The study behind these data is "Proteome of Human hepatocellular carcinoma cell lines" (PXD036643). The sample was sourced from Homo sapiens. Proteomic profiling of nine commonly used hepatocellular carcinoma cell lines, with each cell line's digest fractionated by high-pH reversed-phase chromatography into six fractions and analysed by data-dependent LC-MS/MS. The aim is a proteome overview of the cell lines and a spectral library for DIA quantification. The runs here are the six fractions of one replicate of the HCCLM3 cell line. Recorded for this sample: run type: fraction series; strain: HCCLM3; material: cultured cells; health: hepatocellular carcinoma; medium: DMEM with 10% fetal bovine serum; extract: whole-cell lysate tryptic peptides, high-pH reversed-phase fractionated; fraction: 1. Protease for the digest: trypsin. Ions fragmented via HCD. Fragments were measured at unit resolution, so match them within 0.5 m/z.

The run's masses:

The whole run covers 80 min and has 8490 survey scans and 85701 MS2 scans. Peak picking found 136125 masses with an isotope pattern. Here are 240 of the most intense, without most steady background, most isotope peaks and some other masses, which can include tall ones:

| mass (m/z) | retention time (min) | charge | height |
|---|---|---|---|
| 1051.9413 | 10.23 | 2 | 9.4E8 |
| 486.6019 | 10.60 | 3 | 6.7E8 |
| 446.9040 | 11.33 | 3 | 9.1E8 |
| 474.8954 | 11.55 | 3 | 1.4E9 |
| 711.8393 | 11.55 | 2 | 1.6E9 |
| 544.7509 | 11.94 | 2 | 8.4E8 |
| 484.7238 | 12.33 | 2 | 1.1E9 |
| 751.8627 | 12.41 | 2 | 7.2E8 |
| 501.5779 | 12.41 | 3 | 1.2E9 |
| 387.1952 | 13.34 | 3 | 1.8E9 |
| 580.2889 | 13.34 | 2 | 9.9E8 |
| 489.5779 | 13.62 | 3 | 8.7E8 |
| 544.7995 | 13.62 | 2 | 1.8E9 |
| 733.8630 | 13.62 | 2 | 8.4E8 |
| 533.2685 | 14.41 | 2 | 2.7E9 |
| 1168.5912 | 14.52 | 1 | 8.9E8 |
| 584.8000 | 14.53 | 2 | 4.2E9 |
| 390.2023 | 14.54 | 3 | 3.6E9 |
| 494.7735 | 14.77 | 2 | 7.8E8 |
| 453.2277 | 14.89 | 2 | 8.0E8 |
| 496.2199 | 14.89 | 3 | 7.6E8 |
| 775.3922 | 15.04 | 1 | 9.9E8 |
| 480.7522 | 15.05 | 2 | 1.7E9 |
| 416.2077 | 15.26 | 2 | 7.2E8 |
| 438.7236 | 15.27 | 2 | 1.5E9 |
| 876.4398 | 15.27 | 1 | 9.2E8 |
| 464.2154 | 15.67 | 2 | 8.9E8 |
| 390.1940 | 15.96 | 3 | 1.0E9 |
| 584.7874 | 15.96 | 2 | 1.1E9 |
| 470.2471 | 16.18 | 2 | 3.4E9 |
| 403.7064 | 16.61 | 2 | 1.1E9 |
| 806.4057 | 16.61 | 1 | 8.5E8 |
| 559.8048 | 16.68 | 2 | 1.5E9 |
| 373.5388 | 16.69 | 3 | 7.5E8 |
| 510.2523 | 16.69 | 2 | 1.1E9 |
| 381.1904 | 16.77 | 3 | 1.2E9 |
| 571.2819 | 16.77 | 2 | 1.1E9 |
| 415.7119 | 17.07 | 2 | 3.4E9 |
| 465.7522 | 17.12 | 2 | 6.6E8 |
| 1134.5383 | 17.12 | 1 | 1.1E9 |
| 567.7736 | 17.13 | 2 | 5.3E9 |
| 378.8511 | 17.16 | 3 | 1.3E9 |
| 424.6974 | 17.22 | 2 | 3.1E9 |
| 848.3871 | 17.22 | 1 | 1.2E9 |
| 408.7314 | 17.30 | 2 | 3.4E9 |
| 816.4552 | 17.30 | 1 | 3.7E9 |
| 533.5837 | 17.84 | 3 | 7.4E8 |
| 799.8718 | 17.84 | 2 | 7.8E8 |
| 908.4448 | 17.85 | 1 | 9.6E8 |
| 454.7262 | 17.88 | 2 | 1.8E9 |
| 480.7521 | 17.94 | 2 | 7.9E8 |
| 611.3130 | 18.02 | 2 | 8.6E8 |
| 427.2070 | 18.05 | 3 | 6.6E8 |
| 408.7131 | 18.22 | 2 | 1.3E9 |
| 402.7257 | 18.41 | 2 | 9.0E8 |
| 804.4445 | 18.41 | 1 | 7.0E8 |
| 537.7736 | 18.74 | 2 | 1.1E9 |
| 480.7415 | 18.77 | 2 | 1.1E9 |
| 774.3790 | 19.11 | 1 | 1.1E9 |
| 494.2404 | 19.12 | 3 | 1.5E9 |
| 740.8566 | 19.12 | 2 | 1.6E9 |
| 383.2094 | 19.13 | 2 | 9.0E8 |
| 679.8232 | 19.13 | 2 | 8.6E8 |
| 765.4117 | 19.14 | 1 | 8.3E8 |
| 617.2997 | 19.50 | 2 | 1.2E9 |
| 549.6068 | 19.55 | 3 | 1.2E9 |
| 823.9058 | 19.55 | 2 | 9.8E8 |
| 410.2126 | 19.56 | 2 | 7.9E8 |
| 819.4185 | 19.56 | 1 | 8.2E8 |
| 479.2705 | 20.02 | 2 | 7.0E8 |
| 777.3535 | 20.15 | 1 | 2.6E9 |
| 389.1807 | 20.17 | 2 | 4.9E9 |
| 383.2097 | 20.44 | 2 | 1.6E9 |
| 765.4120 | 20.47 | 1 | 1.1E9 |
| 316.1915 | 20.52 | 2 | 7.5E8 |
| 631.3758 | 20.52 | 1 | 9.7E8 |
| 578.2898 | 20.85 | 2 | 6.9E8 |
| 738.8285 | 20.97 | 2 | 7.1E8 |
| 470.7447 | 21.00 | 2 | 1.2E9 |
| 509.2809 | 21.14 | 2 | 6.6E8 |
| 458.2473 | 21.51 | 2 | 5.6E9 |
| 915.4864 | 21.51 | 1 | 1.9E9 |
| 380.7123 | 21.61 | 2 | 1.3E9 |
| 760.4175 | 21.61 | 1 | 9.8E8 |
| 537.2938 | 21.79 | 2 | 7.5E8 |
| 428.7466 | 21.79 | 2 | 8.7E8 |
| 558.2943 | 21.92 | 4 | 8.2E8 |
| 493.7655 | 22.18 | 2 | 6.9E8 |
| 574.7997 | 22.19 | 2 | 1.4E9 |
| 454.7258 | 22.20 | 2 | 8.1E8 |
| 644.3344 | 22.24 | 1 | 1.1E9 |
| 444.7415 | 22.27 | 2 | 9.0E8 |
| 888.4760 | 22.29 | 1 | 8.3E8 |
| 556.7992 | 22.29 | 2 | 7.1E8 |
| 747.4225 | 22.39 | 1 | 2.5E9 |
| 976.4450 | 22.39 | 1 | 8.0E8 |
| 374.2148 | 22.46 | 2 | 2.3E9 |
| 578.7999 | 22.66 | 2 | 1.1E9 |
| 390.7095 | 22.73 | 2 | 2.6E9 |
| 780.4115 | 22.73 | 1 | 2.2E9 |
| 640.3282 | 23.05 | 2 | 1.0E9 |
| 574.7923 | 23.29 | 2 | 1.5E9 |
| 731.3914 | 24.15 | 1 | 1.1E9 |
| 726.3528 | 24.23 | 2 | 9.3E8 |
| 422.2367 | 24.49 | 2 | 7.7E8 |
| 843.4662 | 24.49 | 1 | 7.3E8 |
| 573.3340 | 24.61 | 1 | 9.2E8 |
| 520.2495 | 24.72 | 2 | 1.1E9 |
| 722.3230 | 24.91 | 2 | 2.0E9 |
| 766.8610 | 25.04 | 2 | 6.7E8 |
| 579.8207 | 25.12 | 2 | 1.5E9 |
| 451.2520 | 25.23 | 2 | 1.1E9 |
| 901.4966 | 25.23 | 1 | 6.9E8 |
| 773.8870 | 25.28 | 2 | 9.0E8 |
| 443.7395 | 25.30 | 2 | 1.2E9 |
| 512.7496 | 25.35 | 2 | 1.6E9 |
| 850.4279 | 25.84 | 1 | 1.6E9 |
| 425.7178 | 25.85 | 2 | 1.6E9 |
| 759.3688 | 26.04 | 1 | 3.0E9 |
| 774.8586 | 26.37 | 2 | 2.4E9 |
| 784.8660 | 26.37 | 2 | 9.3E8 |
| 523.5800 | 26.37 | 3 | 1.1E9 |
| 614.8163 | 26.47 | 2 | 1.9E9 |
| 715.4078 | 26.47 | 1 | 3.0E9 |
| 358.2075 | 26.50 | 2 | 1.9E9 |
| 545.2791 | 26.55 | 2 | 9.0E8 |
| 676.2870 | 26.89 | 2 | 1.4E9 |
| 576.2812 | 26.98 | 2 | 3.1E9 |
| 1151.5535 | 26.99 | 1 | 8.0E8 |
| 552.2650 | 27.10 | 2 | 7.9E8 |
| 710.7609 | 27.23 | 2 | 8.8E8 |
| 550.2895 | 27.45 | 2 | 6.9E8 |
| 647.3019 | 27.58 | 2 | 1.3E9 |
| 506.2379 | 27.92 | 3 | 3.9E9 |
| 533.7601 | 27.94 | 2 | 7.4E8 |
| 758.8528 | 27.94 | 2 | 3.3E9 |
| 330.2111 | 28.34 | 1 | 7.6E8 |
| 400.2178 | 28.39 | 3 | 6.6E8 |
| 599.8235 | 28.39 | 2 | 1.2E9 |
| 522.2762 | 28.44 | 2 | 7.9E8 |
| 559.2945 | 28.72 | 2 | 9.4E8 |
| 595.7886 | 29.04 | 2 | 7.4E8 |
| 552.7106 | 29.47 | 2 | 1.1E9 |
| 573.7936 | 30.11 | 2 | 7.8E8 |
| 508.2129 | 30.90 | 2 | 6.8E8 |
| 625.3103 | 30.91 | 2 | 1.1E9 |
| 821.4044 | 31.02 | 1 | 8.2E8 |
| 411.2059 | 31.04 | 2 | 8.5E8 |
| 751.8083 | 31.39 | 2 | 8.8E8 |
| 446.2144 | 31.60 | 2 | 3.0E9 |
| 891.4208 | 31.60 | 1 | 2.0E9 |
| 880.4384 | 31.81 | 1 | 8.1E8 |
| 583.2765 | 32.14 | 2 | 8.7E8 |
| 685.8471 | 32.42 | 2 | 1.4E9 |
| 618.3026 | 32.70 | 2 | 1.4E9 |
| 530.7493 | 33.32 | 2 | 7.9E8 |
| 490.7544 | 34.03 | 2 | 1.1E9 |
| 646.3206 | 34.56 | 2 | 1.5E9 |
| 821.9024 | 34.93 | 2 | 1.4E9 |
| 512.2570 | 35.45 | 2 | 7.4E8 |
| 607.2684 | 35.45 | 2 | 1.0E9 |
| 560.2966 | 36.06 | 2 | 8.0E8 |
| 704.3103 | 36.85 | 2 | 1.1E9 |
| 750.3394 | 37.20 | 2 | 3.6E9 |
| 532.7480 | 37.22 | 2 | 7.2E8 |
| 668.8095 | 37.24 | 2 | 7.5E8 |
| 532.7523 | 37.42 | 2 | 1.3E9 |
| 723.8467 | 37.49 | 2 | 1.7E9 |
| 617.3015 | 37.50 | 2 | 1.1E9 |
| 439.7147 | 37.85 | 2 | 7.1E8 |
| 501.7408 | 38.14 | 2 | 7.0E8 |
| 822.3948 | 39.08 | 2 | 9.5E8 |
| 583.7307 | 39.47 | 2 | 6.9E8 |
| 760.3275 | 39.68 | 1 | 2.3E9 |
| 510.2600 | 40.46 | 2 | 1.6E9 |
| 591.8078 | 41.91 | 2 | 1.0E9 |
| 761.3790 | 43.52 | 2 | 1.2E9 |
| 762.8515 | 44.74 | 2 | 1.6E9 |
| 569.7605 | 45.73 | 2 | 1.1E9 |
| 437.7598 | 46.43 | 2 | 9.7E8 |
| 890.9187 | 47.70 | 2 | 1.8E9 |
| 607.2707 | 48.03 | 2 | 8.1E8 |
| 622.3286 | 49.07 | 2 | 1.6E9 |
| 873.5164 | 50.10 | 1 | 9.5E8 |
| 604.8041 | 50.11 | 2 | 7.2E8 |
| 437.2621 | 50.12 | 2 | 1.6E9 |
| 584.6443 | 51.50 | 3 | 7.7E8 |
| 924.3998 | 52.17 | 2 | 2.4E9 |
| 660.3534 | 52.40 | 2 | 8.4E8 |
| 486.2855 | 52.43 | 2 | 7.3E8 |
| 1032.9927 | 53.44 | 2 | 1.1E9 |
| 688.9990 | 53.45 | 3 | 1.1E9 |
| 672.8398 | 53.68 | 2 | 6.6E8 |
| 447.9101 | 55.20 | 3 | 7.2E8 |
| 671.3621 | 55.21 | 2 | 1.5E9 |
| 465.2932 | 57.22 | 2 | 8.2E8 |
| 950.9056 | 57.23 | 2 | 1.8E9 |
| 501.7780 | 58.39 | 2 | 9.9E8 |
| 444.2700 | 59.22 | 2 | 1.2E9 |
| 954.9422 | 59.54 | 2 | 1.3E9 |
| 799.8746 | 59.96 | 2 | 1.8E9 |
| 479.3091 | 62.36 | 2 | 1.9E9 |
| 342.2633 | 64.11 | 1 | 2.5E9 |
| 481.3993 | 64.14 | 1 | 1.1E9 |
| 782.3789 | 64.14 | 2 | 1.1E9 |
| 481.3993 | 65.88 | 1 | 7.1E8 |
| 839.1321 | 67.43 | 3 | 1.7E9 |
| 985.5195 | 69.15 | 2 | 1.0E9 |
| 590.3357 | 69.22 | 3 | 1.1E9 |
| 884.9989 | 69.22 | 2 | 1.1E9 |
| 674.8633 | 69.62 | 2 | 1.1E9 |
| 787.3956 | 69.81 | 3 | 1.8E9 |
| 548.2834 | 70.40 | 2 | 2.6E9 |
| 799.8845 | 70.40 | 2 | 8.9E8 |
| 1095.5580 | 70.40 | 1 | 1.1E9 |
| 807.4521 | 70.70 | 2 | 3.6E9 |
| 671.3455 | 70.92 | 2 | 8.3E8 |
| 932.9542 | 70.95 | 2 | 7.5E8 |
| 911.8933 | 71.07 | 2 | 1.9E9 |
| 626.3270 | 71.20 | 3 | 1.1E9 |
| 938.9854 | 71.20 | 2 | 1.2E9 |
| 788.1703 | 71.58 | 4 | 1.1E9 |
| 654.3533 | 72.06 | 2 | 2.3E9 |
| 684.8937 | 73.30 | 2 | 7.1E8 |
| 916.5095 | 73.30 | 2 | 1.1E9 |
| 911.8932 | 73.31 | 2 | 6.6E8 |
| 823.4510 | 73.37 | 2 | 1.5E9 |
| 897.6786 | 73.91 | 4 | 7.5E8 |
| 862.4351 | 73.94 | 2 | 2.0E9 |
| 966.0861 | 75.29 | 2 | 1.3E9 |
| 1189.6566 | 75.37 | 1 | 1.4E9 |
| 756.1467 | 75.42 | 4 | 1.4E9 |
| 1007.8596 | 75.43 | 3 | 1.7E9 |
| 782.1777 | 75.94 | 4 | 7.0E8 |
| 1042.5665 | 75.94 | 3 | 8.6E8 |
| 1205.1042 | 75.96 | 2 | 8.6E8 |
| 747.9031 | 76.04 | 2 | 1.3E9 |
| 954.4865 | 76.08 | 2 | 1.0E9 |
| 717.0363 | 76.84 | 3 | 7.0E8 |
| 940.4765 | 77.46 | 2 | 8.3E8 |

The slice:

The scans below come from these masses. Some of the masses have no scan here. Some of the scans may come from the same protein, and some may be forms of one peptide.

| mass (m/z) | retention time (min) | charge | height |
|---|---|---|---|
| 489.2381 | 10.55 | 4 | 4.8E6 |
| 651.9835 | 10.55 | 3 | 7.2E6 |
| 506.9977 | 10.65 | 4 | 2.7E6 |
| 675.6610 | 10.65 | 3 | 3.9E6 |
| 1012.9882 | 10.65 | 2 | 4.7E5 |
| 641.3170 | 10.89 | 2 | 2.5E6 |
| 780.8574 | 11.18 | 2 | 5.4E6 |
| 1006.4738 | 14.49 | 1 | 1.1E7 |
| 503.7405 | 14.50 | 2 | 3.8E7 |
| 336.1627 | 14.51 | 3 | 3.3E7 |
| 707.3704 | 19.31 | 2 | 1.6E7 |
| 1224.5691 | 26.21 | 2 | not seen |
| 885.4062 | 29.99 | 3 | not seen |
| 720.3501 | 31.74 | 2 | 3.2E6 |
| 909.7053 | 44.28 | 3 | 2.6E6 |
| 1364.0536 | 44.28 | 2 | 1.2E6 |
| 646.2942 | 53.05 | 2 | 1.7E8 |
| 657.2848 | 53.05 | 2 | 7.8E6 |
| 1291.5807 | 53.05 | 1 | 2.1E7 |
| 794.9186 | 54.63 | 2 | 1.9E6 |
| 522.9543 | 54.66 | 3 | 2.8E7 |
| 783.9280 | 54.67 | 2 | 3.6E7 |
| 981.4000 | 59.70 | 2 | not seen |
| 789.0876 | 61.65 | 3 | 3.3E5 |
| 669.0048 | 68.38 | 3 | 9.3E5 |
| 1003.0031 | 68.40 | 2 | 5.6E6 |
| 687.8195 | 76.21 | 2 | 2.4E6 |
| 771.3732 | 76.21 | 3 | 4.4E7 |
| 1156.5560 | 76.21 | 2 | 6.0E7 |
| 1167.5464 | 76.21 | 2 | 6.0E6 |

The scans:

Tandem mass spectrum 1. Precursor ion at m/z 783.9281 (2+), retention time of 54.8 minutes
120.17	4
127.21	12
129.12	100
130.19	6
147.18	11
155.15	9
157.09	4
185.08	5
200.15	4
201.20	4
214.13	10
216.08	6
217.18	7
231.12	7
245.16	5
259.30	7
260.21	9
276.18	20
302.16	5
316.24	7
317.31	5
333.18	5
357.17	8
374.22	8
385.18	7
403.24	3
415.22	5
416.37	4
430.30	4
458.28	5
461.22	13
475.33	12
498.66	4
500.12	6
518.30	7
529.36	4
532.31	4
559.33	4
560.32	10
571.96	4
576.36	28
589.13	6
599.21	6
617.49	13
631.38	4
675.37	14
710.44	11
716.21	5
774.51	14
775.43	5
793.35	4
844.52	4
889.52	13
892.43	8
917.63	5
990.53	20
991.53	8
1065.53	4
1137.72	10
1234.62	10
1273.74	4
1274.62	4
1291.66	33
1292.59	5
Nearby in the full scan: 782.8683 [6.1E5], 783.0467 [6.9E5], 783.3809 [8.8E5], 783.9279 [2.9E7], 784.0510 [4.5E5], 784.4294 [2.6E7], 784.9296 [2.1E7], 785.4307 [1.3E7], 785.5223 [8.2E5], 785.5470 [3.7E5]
Candidate sequences:
1. FKGPFTDVVTTNLK | confident, 99%
From: Vesicle-associated membrane protein-associated protein A (VAPA, Q9P0L0)
Peak labels: 147.18: y1+; 260.21: y2+; 374.22: y3+; 475.33: y4+; 576.36: y5+; 675.37: y6+; 774.51: y7+; 889.52: y8+; 990.53: y9+; 1137.72: y10+; 1234.62: y11+; 1291.66: y12+; 710.44: y13++; 276.18: b2+; 333.18: b3+; 430.30: b4+; 793.35: b7+; 892.43: b8+; 991.53: b9+; 129.12: y1-H2O+; 357.17: y3-NH3+; 458.28: y4-NH3+; 1273.74: y12-H2O+; 1274.62: y12-NH3+; 259.30: b2-NH3+; 316.24: b3-NH3+; 560.32: b5-NH3+; 1292.59: y12+ iso1

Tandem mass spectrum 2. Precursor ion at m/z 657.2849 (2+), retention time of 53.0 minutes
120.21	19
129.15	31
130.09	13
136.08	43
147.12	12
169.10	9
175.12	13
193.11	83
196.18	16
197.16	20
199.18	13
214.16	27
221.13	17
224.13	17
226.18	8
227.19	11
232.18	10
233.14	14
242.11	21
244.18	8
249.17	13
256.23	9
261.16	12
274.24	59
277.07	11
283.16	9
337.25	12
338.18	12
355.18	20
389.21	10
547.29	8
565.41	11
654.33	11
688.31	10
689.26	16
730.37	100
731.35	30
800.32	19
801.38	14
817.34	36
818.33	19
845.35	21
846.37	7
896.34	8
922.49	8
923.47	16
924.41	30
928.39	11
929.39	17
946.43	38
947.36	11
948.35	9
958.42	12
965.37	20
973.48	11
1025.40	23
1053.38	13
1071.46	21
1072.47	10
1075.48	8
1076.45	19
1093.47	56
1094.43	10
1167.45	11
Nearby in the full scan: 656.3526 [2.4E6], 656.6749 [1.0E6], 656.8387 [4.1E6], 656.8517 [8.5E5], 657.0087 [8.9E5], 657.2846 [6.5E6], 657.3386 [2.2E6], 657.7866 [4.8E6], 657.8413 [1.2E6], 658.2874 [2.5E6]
Candidate sequences: unidentified

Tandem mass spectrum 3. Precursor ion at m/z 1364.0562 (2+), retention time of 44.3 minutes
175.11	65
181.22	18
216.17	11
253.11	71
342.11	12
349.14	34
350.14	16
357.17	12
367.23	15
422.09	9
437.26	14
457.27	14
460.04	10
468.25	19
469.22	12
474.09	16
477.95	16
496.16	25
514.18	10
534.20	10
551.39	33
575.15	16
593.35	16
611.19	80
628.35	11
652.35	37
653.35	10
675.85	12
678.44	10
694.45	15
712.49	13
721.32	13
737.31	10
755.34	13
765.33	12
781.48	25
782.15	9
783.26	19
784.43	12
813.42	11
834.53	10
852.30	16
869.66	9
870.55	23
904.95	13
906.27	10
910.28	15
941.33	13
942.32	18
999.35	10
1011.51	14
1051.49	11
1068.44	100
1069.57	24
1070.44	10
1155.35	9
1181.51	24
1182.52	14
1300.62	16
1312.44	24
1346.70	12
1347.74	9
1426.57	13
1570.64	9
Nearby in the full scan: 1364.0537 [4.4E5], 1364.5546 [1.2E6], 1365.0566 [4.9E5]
Candidate sequences:
1. HDNEDTASASEGSNMIGTEETNFDR | confident, 99%
From: Syndetin (VPS50, Q96JG6)
Peak labels: 175.11: y1+; 437.26: y3+; 551.39: y4+; 652.35: y5+; 781.48: y6+; 910.28: y7+; 1011.51: y8+; 1068.44: y9+; 1181.51: y10+; 1312.44: y11+; 1426.57: y12+; 1570.64: y14+; 253.11: b2+; 367.23: b3+; 496.16: b4+; 611.19: b5+; 783.26: b7+; 941.33: b9+; 534.20: y4-NH3+; 1051.49: y9-NH3+; 349.14: b3-H2O+; 765.33: b7-H2O+; 852.30: b8-H2O+; 468.25: a4+; 755.34: a7+; 653.35: y5+ iso1; 784.43: b7+ iso1; 1069.57: y9+ iso1; 1182.52: y10+ iso1

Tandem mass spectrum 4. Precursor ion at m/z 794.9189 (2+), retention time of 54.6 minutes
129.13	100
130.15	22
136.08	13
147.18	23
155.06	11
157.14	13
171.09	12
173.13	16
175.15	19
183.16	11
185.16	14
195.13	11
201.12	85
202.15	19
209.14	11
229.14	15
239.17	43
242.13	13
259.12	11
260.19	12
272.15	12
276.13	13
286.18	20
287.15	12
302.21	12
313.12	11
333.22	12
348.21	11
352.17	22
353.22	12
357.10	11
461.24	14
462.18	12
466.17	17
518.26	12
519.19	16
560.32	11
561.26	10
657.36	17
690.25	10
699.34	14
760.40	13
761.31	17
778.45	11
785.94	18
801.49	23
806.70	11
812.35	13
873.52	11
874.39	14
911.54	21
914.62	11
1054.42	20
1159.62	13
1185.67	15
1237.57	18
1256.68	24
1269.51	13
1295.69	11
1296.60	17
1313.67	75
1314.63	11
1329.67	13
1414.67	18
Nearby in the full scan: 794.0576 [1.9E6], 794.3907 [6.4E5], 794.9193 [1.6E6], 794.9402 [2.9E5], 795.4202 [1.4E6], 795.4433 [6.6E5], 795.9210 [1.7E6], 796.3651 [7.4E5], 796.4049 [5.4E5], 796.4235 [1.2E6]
Against scan 1, this peptide measures about 21.98 Da heavier. Recurring here: scan 1's b2+, b3+, y1+ and y2+. Moved by the same mass: that scan's b8+ to 914.62, y8+ to 911.54, y10+ to 1159.62, y11+ to 1256.68, y12+ to 1313.67.
Candidate sequences:
1. FKGPFTDVVTTNLK with a sodium ion in place of a proton (+21.982 Da); the site is not settled | probable, 90%
From: Vesicle-associated membrane protein-associated protein A (VAPA, Q9P0L0)
Peak labels: 147.18: y1+; 260.19: y2+; 911.54: y8+; 1159.62: y10+; 1256.68: y11+; 1313.67: y12+; 276.13: b2+; 333.22: b3+; 914.62: b8+; 1329.67: b12+; 129.13: y1-H2O+; 242.13: y2-H2O+; 1295.69: y12-H2O+; 1296.60: y12-NH3+; 259.12: b2-NH3+; 560.32: b5-NH3+; 657.36: y12++ or y6-H2O+; 785.94: prec-H2O++; 1314.63: y12+ iso1

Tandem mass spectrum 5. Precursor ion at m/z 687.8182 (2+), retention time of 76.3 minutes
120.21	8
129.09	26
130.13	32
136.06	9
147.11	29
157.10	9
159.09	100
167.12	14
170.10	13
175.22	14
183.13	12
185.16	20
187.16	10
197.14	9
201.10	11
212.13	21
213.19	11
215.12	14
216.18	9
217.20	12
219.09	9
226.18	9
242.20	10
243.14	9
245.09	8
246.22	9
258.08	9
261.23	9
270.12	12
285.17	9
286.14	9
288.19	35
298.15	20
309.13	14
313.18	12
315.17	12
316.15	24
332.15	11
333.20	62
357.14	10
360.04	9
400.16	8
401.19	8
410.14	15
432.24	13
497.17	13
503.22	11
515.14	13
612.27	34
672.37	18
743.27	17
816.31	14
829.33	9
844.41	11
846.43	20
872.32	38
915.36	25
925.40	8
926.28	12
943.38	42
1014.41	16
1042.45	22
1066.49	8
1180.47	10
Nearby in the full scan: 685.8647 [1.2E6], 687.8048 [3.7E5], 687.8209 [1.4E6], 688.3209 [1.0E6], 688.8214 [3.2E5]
Candidate sequences:
1. PPNTSDMEAVWK | confident, 99%
From: Vesicle-associated membrane protein-associated protein A (VAPA, Q9P0L0)
Peak labels: 147.11: y1+; 333.20: y2+; 432.24: y3+; 503.22: y4+; 1066.49: y9+; 1180.47: y10+; 309.13: b3+; 410.14: b4+; 497.17: b5+; 612.27: b6+; 743.27: b7+; 872.32: b8+; 943.38: b9+; 1042.45: b10+; 129.09: y1-H2O+; 130.13: y1-NH3+; 315.17: y2-H2O+; 316.15: y2-NH3+; 925.40: b9-H2O+; 926.28: b9-NH3+; 167.12: a2+; 915.36: a9+; 1014.41: a10+; 159.09: imm. W

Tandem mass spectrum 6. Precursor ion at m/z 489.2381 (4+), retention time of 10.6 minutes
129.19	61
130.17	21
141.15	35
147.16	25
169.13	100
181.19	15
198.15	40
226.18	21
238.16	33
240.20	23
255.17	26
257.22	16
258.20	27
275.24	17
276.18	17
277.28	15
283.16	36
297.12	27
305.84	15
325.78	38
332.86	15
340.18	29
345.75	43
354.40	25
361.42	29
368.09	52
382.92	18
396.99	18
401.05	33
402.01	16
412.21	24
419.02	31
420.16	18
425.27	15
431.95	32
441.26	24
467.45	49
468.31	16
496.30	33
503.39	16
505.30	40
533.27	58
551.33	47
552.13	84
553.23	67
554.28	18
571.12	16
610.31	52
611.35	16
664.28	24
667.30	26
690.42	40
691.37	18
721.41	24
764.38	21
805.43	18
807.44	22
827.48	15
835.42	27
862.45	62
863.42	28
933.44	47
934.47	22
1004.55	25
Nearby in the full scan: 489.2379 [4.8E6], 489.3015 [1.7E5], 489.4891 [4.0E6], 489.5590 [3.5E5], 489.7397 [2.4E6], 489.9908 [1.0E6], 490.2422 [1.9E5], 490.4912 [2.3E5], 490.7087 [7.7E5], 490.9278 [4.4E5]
Candidate sequences:
1. EGGGGGGRPGAPAAGDGKTEQK | confident, 99%
From: Heterogeneous nuclear ribonucleoprotein U (HNRNPU, Q00839)
Peak labels: 147.16: y1+; 275.24: y2+; 505.30: y4+; 690.42: y6+; 345.75: y6++; 805.43: y7+; 862.45: y8+; 431.95: y8++; 933.44: y9+; 1004.55: y10+; 551.33: y11++; 368.09: y11+++; 664.28: y14++; 533.27: y17+++; 827.48: y18++; 552.13: y18+++; 571.12: y19+++; 129.19: y1-H2O+; 257.22: y2-H2O+; 258.20: y2-NH3+; 169.13: b2-H2O+; 226.18: b3-H2O+; 283.16: b4-H2O+; 340.18: b5-H2O+; 610.31: b8-H2O+; 764.38: b10-H2O+; 835.42: b11-H2O+; 611.35: b8-H2O+ iso1; 691.37: y6+ iso1; 863.42: y8+ iso1; 934.47: y9+ iso1

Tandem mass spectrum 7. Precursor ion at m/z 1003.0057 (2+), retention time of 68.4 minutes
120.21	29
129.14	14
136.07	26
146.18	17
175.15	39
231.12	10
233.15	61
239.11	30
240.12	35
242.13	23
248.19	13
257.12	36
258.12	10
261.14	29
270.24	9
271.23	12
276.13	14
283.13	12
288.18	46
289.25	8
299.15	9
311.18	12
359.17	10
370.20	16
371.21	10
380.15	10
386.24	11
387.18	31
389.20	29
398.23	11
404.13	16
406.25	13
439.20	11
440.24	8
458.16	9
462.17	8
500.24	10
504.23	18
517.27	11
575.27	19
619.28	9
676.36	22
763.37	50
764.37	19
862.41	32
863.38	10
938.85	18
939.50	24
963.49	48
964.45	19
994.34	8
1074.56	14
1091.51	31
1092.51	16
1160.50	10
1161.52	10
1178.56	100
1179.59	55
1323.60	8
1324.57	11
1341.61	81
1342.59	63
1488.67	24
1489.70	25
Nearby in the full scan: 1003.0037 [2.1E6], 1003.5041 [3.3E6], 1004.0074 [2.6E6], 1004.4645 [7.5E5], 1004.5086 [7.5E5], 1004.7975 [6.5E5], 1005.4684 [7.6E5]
Candidate sequences:
1. FLQQFYSQTVSTASELR | confident, 99%
From: Syndetin (VPS50, Q96JG6)
Peak labels: 175.15: y1+; 288.18: y2+; 504.23: y4+; 575.27: y5+; 676.36: y6+; 763.37: y7+; 862.41: y8+; 963.49: y9+; 1091.51: y10+; 1178.56: y11+; 1341.61: y12+; 1488.67: y13+; 261.14: b2+; 389.20: b3+; 517.27: b4+; 270.24: y2-H2O+; 271.23: y2-NH3+; 1074.56: y10-NH3+; 1161.52: y11-NH3+; 1323.60: y12-H2O+; 1324.57: y12-NH3+; 500.24: b4-NH3+; 233.15: a2+; 136.07: imm. Y; 764.37: y7+ iso1; 863.38: y8+ iso1; 964.45: y9+ iso1; 1092.51: y10+ iso1; 1179.59: y11+ iso1; 1342.59: y12+ iso1; 1489.70: y13+ iso1

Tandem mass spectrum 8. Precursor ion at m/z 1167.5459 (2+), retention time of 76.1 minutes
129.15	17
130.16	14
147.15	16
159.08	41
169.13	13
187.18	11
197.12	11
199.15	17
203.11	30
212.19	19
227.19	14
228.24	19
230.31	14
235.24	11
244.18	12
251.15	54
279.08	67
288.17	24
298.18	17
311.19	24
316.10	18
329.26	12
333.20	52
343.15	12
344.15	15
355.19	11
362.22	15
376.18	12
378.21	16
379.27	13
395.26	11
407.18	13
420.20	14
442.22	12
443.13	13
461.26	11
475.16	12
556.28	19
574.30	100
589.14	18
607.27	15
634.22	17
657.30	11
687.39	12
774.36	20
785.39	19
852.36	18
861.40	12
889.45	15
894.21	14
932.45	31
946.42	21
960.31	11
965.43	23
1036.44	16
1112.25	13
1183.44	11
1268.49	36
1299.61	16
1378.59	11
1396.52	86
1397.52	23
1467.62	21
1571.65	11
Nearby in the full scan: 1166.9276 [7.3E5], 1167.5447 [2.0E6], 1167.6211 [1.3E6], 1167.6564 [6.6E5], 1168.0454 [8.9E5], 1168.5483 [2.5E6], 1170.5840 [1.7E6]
Candidate sequences: no reliable match

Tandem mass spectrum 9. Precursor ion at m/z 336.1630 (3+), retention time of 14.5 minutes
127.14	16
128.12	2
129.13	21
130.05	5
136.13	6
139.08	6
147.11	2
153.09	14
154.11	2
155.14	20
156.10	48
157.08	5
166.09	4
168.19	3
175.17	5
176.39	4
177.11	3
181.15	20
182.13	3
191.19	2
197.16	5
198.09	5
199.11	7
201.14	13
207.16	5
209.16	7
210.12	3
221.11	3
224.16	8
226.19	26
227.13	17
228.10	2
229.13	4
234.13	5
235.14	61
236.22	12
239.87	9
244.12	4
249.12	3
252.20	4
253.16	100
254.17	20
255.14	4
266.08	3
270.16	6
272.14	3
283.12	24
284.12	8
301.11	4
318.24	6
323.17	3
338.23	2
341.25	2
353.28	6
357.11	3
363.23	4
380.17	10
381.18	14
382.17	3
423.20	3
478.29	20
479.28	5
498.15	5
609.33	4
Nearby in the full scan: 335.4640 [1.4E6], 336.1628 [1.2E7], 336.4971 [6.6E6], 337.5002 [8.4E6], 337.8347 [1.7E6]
Candidate sequences:
1. QDGPMPKPH | confident, 99%
From: Vesicle-associated membrane protein-associated protein A (VAPA, Q9P0L0)
Peak labels: 156.10: y1+; 253.16: y2+; 127.14: y2++; 381.18: y3+; 478.29: y4+; 239.87: y4++; 244.12: b2+; 301.11: b3+; 235.14: y2-H2O+; 226.19: b2-H2O+; 283.12: b3-H2O+; 380.17: b4-H2O+; 479.28: y4+ iso1

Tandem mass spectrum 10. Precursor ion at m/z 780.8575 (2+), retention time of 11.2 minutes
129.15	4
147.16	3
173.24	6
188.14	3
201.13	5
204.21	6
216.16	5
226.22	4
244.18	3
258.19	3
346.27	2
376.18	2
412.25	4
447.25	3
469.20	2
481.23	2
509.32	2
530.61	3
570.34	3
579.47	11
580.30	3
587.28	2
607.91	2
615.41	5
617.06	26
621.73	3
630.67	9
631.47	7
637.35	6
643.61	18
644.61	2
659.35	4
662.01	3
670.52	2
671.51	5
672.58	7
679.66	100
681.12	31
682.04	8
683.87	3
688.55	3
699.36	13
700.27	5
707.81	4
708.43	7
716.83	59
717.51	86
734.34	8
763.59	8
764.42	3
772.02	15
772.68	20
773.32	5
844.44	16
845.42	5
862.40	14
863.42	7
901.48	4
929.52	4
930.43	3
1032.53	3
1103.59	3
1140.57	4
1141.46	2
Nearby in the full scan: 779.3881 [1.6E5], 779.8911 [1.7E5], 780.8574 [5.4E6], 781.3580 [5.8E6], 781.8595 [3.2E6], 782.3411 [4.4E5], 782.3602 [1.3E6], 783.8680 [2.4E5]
Candidate sequences: none found

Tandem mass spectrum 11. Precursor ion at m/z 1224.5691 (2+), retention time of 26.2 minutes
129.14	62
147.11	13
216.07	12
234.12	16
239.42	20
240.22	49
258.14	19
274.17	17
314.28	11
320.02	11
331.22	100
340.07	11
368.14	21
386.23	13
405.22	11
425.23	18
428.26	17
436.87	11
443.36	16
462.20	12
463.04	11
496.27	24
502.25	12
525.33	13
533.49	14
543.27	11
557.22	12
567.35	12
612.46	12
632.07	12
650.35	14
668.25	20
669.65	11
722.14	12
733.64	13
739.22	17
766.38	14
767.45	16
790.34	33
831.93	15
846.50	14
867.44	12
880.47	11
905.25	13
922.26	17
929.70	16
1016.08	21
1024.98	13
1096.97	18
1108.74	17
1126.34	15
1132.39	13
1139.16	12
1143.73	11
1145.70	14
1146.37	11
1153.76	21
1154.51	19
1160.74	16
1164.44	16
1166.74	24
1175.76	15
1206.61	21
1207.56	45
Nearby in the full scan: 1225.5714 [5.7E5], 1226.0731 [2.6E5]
Candidate sequences:
1. QQEKPEGAETTAATTN(+0.98)GSLSDPSK | probable, 85%
From: LIM and cysteine-rich domains protein 1 (LMCD1, Q9NZU5)
Peak labels: 147.11: y1+; 234.12: y2+; 331.22: y3+; 533.49: y5+; 790.34: y8+; 905.25: y9+; 386.23: b3+; 129.14: y1-H2O+; 216.07: y2-H2O+; 428.26: y4-H2O+; 240.22: b2-NH3+; 368.14: b3-H2O+; 496.27: b4-H2O+

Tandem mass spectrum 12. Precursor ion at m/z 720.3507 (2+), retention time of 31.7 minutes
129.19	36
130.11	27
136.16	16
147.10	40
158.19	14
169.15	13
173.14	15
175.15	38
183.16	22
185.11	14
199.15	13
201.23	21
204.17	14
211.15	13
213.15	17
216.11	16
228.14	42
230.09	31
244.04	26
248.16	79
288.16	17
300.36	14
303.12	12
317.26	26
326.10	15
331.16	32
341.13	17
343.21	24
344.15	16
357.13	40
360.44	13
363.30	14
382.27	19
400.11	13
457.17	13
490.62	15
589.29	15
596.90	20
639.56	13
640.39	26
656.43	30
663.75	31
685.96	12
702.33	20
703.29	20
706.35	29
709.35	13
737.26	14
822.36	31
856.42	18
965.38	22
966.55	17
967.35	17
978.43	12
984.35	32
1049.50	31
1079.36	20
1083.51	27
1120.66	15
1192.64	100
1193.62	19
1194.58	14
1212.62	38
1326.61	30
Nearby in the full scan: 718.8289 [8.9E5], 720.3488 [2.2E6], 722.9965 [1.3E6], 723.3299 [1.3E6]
Candidate sequences:
1. INEVQTDVGVDTK + a sodium ion in place of a proton (+21.982 Da) (site open) | probable, 90%
From: Twinfilin-1 (TWF1, Q12792)
Peak labels: 147.10: y1+; 248.16: y2+; 363.30: y3+; 856.42: y8+; 984.35: y9+; 1083.51: y10+; 1212.62: y11+; 1326.61: y12+; 663.75: y12++; 228.14: b2+; 357.13: b3+; 822.36: b7+; 978.43: b9+; 1192.64: b11+; 129.19: y1-H2O+; 230.09: y2-H2O+; 211.15: b2-NH3+; 1193.62: b11+ iso1

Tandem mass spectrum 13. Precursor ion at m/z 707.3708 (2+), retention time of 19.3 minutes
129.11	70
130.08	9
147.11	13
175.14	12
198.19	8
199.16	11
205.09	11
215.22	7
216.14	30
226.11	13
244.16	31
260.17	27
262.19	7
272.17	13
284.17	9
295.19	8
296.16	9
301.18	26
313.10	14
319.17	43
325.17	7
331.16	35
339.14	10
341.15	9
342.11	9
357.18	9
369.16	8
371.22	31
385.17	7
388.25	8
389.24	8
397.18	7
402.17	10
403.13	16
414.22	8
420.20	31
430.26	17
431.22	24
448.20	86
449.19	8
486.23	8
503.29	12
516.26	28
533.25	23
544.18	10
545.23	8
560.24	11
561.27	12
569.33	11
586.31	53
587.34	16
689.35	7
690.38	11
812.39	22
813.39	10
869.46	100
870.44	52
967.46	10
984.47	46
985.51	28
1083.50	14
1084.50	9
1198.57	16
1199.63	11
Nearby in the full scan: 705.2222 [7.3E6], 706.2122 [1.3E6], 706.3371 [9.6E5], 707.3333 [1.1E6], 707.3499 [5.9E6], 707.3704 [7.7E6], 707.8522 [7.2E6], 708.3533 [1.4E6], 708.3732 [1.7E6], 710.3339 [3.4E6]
Candidate sequences:
1. SKDAPSWDPVALK | probable, 95%
2. SKDAPSWPDVALK | unlikely, 5%
Two adjacent residues could be the other way round.
From: Laminin subunit alpha-4 (LAMA4, Q16363)
Peak labels for the first candidate: 147.11: y1+; 260.17: y2+; 430.26: y4+; 1198.57: y11+; 216.14: b2+; 402.17: b4+; 586.31: b6+; 984.47: b9+; 129.11: y1-H2O+; 198.19: b2-H2O+; 199.16: b2-NH3+; 313.10: b3-H2O+; 385.17: b4-NH3+; 869.46: b8-H2O+; 967.46: b9-NH3+; 331.16: b3+ or y3+; 1083.50: b10+ or y10+; 587.34: b6+ iso1; 870.44: b8-H2O+ iso1; 985.51: b9+ iso1; 1199.63: y11+ iso1

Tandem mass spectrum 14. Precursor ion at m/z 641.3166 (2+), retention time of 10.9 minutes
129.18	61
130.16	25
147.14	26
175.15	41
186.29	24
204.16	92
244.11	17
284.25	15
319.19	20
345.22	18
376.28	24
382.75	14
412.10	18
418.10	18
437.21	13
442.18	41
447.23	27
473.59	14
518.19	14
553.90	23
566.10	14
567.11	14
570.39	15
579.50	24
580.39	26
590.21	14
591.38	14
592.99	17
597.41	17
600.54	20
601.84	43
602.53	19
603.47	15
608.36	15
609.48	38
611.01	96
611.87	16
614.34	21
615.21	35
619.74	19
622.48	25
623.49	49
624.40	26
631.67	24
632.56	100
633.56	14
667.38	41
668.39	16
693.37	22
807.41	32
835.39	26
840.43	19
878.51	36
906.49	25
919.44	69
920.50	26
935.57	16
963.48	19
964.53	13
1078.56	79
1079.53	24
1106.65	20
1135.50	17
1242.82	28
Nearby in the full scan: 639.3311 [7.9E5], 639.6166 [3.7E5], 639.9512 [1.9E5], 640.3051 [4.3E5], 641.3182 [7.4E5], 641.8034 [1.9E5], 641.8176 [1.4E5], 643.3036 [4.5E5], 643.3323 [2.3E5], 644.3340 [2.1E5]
Candidate sequences:
1. GGGGGRPGAPAAGDGK | confident, 99%
From: Heterogeneous nuclear ribonucleoprotein U (HNRNPU, Q00839)
Peak labels: 147.14: y1+; 204.16: y2+; 319.19: y3+; 376.28: y4+; 447.23: y5+; 518.19: y6+; 615.21: y7+; 840.43: y10+; 442.18: b6+; 667.38: b9+; 382.75: b10++; 835.39: b11+; 906.49: b12+; 963.48: b13+; 1078.56: b14+; 1135.50: b15+; 129.18: y1-H2O+; 632.56: prec-H2O++; 964.53: b13+ iso1; 1079.53: b14+ iso1

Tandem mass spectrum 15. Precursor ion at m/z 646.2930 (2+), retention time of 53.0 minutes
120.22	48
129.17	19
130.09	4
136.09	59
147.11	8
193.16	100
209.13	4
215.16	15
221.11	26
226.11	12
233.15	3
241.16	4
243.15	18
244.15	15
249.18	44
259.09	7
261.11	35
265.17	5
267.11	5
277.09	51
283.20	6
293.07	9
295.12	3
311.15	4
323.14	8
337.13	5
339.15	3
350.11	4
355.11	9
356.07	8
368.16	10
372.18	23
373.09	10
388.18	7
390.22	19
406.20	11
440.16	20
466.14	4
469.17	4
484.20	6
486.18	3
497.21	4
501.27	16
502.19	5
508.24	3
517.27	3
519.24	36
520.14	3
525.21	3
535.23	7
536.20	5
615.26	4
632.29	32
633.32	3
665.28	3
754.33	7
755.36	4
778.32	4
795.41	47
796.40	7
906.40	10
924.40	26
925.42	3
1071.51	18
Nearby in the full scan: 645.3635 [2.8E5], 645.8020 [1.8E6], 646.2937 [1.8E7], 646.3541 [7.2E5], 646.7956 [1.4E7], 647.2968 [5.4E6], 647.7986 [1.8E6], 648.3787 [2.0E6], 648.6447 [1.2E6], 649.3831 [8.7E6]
Candidate sequences:
1. GYFEYIEENK | confident, 99%
From: Heterogeneous nuclear ribonucleoprotein U (HNRNPU, Q00839)
Peak labels: 147.11: y1+; 261.11: y2+; 390.22: y3+; 519.24: y4+; 632.29: y5+; 795.41: y6+; 924.40: y7+; 1071.51: y8+; 221.11: b2+; 368.16: b3+; 497.21: b4+; 129.17: y1-H2O+; 243.15: y2-H2O+; 372.18: y3-H2O+; 501.27: y4-H2O+; 615.26: y5-NH3+; 778.32: y6-NH3+; 906.40: y7-H2O+; 350.11: b3-H2O+; 193.16: a2+; 469.17: a4+; 120.22: imm. F; 136.09: imm. Y; 520.14: y4+ iso1; 633.32: y5+ iso1; 796.40: y6+ iso1; 925.42: y7+ iso1

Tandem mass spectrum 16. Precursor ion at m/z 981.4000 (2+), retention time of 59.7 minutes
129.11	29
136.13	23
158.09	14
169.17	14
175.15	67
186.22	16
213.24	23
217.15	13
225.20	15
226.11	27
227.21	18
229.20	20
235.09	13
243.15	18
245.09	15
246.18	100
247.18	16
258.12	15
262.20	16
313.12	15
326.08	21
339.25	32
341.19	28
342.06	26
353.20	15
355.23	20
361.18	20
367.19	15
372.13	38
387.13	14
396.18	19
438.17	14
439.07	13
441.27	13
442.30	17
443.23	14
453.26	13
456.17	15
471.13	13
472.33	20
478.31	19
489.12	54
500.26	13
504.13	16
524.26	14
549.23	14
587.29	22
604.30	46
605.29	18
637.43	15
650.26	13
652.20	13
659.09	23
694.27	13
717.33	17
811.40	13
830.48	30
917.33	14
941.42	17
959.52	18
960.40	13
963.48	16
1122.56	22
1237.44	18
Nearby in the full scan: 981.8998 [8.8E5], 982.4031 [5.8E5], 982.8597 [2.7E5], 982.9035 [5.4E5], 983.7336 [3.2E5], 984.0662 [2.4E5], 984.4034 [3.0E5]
Candidate sequences: none found

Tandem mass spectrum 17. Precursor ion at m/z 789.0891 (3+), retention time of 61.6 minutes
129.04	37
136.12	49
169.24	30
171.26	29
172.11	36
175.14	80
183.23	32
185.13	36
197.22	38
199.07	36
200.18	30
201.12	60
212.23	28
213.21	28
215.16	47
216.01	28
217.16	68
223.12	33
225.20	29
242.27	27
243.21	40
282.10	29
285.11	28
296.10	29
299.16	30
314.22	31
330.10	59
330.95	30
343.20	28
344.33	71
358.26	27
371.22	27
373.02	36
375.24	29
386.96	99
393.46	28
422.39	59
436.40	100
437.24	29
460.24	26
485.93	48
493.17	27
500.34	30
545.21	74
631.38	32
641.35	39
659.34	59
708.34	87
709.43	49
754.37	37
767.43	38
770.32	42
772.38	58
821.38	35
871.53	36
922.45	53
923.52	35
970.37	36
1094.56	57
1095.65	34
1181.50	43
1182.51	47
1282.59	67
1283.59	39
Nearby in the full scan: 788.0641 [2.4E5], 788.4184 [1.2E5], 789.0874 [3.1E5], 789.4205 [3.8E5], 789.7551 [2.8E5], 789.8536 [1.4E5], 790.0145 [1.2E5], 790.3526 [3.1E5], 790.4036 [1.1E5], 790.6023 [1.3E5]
Candidate sequences:
1. SPHLSHLVVLTSGDTLYGLAER | confident, 99%
From: Syndetin (VPS50, Q96JG6)
Peak labels: 175.14: y1+; 375.24: y3+; 545.21: y5+; 708.34: y6+; 821.38: y7+; 922.45: y8+; 1094.56: y10+; 1181.50: y11+; 1282.59: y12+; 185.13: b2+; 659.34: b6+; 330.10: b6++; 772.38: b7+; 386.96: b7++; 871.53: b8+; 436.40: b8++; 485.93: b9++; 136.12: imm. Y; 709.43: y6+ iso1; 923.52: y8+ iso1; 1095.65: y10+ iso1; 1283.59: y12+ iso1

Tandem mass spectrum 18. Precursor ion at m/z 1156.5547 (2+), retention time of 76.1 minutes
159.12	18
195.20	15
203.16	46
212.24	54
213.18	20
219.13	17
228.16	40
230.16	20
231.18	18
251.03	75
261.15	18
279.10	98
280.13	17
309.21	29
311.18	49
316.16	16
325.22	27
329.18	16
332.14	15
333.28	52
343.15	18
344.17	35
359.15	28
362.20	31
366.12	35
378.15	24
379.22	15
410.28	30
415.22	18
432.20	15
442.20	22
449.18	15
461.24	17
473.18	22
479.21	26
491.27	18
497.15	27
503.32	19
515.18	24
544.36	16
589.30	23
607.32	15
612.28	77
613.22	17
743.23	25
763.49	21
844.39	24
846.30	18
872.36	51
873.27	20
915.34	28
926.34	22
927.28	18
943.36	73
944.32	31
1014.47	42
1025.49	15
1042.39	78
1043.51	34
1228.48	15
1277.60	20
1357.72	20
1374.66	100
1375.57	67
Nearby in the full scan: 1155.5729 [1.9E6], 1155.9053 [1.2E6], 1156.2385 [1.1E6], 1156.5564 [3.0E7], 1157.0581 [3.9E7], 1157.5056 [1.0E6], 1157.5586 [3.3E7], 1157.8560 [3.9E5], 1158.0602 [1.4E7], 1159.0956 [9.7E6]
Relative to scan 5, this peptide measures about 937.47 Da heavier. The two peak together, so the shorter may have broken off the longer in the ion source. Recurring here: that scan's y2+, y3+ and y4+.
Candidate sequences:
1. FMVQTIFAPPNTSDMEAVWK | probable, 90%
From: Vesicle-associated membrane protein-associated protein A (VAPA, Q9P0L0)
Peak labels: 333.28: y2+; 432.20: y3+; 503.32: y4+; 763.49: y6+; 1277.60: y11+; 1374.66: y12+; 279.10: b2+; 378.15: b3+; 607.32: b5+; 316.16: y2-NH3+; 415.22: y3-NH3+; 261.15: b2-H2O+; 589.30: b5-H2O+; 251.03: a2+; 159.12: imm. W; 1375.57: y12+ iso1

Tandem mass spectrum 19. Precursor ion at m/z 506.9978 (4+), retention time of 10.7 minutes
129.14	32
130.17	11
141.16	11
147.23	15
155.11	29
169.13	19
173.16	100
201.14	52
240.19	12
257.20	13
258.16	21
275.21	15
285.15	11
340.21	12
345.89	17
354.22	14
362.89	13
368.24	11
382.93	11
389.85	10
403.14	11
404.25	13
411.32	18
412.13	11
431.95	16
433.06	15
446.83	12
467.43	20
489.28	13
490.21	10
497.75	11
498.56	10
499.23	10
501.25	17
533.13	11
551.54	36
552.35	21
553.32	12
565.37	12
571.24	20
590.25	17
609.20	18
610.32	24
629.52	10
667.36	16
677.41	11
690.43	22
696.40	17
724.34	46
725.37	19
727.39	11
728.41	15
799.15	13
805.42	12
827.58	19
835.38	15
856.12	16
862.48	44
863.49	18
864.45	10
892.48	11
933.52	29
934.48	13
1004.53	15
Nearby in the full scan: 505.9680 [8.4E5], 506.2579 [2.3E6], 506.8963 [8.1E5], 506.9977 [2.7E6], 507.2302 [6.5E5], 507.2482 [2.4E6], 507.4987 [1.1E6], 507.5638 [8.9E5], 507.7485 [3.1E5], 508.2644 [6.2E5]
Against scan 6, this peptide measures about 71.04 Da heavier. The peaks in common include that scan's y6++, y7+, y8+, y8++, y9+, y10+, y11++ and y18++.
Candidate sequences:
1. AEGGGGGGRPGAPAAGDGKTEQK | confident, 99%
From: Heterogeneous nuclear ribonucleoprotein U (HNRNPU, Q00839)
Peak labels: 147.23: y1+; 275.21: y2+; 404.25: y3+; 690.43: y6+; 345.89: y6++; 805.42: y7+; 862.48: y8+; 431.95: y8++; 933.52: y9+; 467.43: y9++; 1004.53: y10+; 551.54: y11++; 799.15: y17++; 827.58: y18++; 856.12: y19++; 201.14: b2+; 258.16: b3+; 129.14: y1-H2O+; 257.20: y2-H2O+; 240.19: b3-H2O+; 354.22: b5-H2O+; 835.38: b11-H2O+; 173.16: a2+; 863.49: y8+ iso1; 934.48: y9+ iso1

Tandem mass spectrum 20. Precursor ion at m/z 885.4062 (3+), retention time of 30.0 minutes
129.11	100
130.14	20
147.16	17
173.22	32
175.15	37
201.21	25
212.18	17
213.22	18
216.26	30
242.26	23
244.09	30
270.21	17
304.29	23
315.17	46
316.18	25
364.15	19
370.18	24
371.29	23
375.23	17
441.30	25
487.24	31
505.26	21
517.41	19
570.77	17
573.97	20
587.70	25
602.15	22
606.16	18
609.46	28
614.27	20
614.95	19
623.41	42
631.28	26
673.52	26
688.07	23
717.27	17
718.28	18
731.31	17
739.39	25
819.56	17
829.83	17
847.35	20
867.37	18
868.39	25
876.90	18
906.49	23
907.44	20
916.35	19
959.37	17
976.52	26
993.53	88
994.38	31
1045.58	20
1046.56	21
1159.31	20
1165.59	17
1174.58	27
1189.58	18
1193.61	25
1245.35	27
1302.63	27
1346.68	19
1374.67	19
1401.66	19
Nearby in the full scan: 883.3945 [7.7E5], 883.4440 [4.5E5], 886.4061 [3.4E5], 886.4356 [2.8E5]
Candidate sequences:
1. SKNEDRGEEEAESSISSTSNEQLK | confident, 99%
From: Zinc finger MYND domain-containing protein 11 (ZMYND11, Q15326)
Peak labels: 147.16: y1+; 517.41: y4+; 631.28: y5+; 718.28: y6+; 819.56: y7+; 906.49: y8+; 993.53: y9+; 1193.61: y11+; 216.26: b2+; 916.35: b8+; 1045.58: b9+; 1174.58: b10+; 587.70: b10++; 623.41: b11++; 1374.67: b12+; 688.07: b12++; 731.31: b13++; 129.11: y1-H2O+; 242.26: y2-H2O+; 370.18: y3-H2O+; 976.52: y9-NH3+; 441.30: b4-H2O+; 614.27: y5-NH3+ or b11-H2O++; 994.38: y9+ iso1

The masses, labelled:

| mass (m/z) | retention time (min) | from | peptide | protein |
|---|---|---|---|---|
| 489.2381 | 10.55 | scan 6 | EGGGGGGRPGAPAAGDGKTEQK | HNRNPU |
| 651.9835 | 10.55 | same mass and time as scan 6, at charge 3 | EGGGGGGRPGAPAAGDGKTEQK | HNRNPU |
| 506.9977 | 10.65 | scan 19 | AEGGGGGGRPGAPAAGDGKTEQK | HNRNPU |
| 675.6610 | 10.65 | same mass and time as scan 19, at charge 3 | AEGGGGGGRPGAPAAGDGKTEQK | HNRNPU |
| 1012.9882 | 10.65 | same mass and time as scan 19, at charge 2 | AEGGGGGGRPGAPAAGDGKTEQK | HNRNPU |
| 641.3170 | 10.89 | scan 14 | GGGGGRPGAPAAGDGK | HNRNPU |
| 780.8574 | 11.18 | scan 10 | not assigned | - |
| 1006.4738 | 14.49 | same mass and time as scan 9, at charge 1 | QDGPMPKPH | VAPA |
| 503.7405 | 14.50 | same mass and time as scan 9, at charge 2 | QDGPMPKPH | VAPA |
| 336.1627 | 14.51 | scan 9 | QDGPMPKPH | VAPA |
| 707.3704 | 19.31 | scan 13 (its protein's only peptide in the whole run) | SKDAPSWDPVALK | LAMA4 (rests on one peptide) |
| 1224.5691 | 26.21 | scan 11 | QQEKPEGAETTAATTN(+0.98)GSLSDPSK | LMCD1 |
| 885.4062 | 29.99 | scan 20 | SKNEDRGEEEAESSISSTSNEQLK | ZMYND11 |
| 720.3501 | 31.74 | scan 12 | INEVQTDVGVDTK and a sodium ion in place of a proton (+21.982 Da), position not fixed by the fragments | TWF1 |
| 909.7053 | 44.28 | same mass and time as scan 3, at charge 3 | HDNEDTASASEGSNMIGTEETNFDR | VPS50 |
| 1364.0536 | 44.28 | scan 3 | HDNEDTASASEGSNMIGTEETNFDR | VPS50 |
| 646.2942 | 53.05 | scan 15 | GYFEYIEENK | HNRNPU |
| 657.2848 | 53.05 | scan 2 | not assigned | - |
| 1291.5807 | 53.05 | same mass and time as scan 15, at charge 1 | GYFEYIEENK | HNRNPU |
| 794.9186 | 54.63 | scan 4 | FKGPFTDVVTTNLK with a sodium ion in place of a proton (+21.982 Da) (unlocalised) | VAPA |
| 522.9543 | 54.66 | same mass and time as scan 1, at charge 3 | FKGPFTDVVTTNLK | VAPA |
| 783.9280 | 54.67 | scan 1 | FKGPFTDVVTTNLK | VAPA |
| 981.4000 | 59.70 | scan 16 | not assigned | - |
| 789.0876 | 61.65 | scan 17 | SPHLSHLVVLTSGDTLYGLAER | VPS50 |
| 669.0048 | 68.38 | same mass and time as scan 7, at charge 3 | FLQQFYSQTVSTASELR | VPS50 |
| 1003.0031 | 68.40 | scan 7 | FLQQFYSQTVSTASELR | VPS50 |
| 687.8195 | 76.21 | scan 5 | PPNTSDMEAVWK | VAPA |
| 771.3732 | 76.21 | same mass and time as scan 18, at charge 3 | FMVQTIFAPPNTSDMEAVWK | VAPA |
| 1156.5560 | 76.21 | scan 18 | FMVQTIFAPPNTSDMEAVWK | VAPA |
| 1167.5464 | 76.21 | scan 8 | not assigned | - |

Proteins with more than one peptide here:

- Scans 1, 4, 5, 9 and 18: 4 peptides of Vesicle-associated membrane protein-associated protein A (VAPA, Q9P0L0). These scans cover residues 25-38, 95-114 and 155-163 of its 249 residues.
- Scans 3, 7 and 17: 3 peptides of Syndetin (VPS50, Q96JG6). These scans cover residues 349-373, 708-729 and 761-777 of its 964 residues.
- Scans 6, 14, 15 and 19: 4 peptides of Heterogeneous nuclear ribonucleoprotein U (HNRNPU, Q00839). These scans cover residues 216-238 and 256-265 of its 825 residues.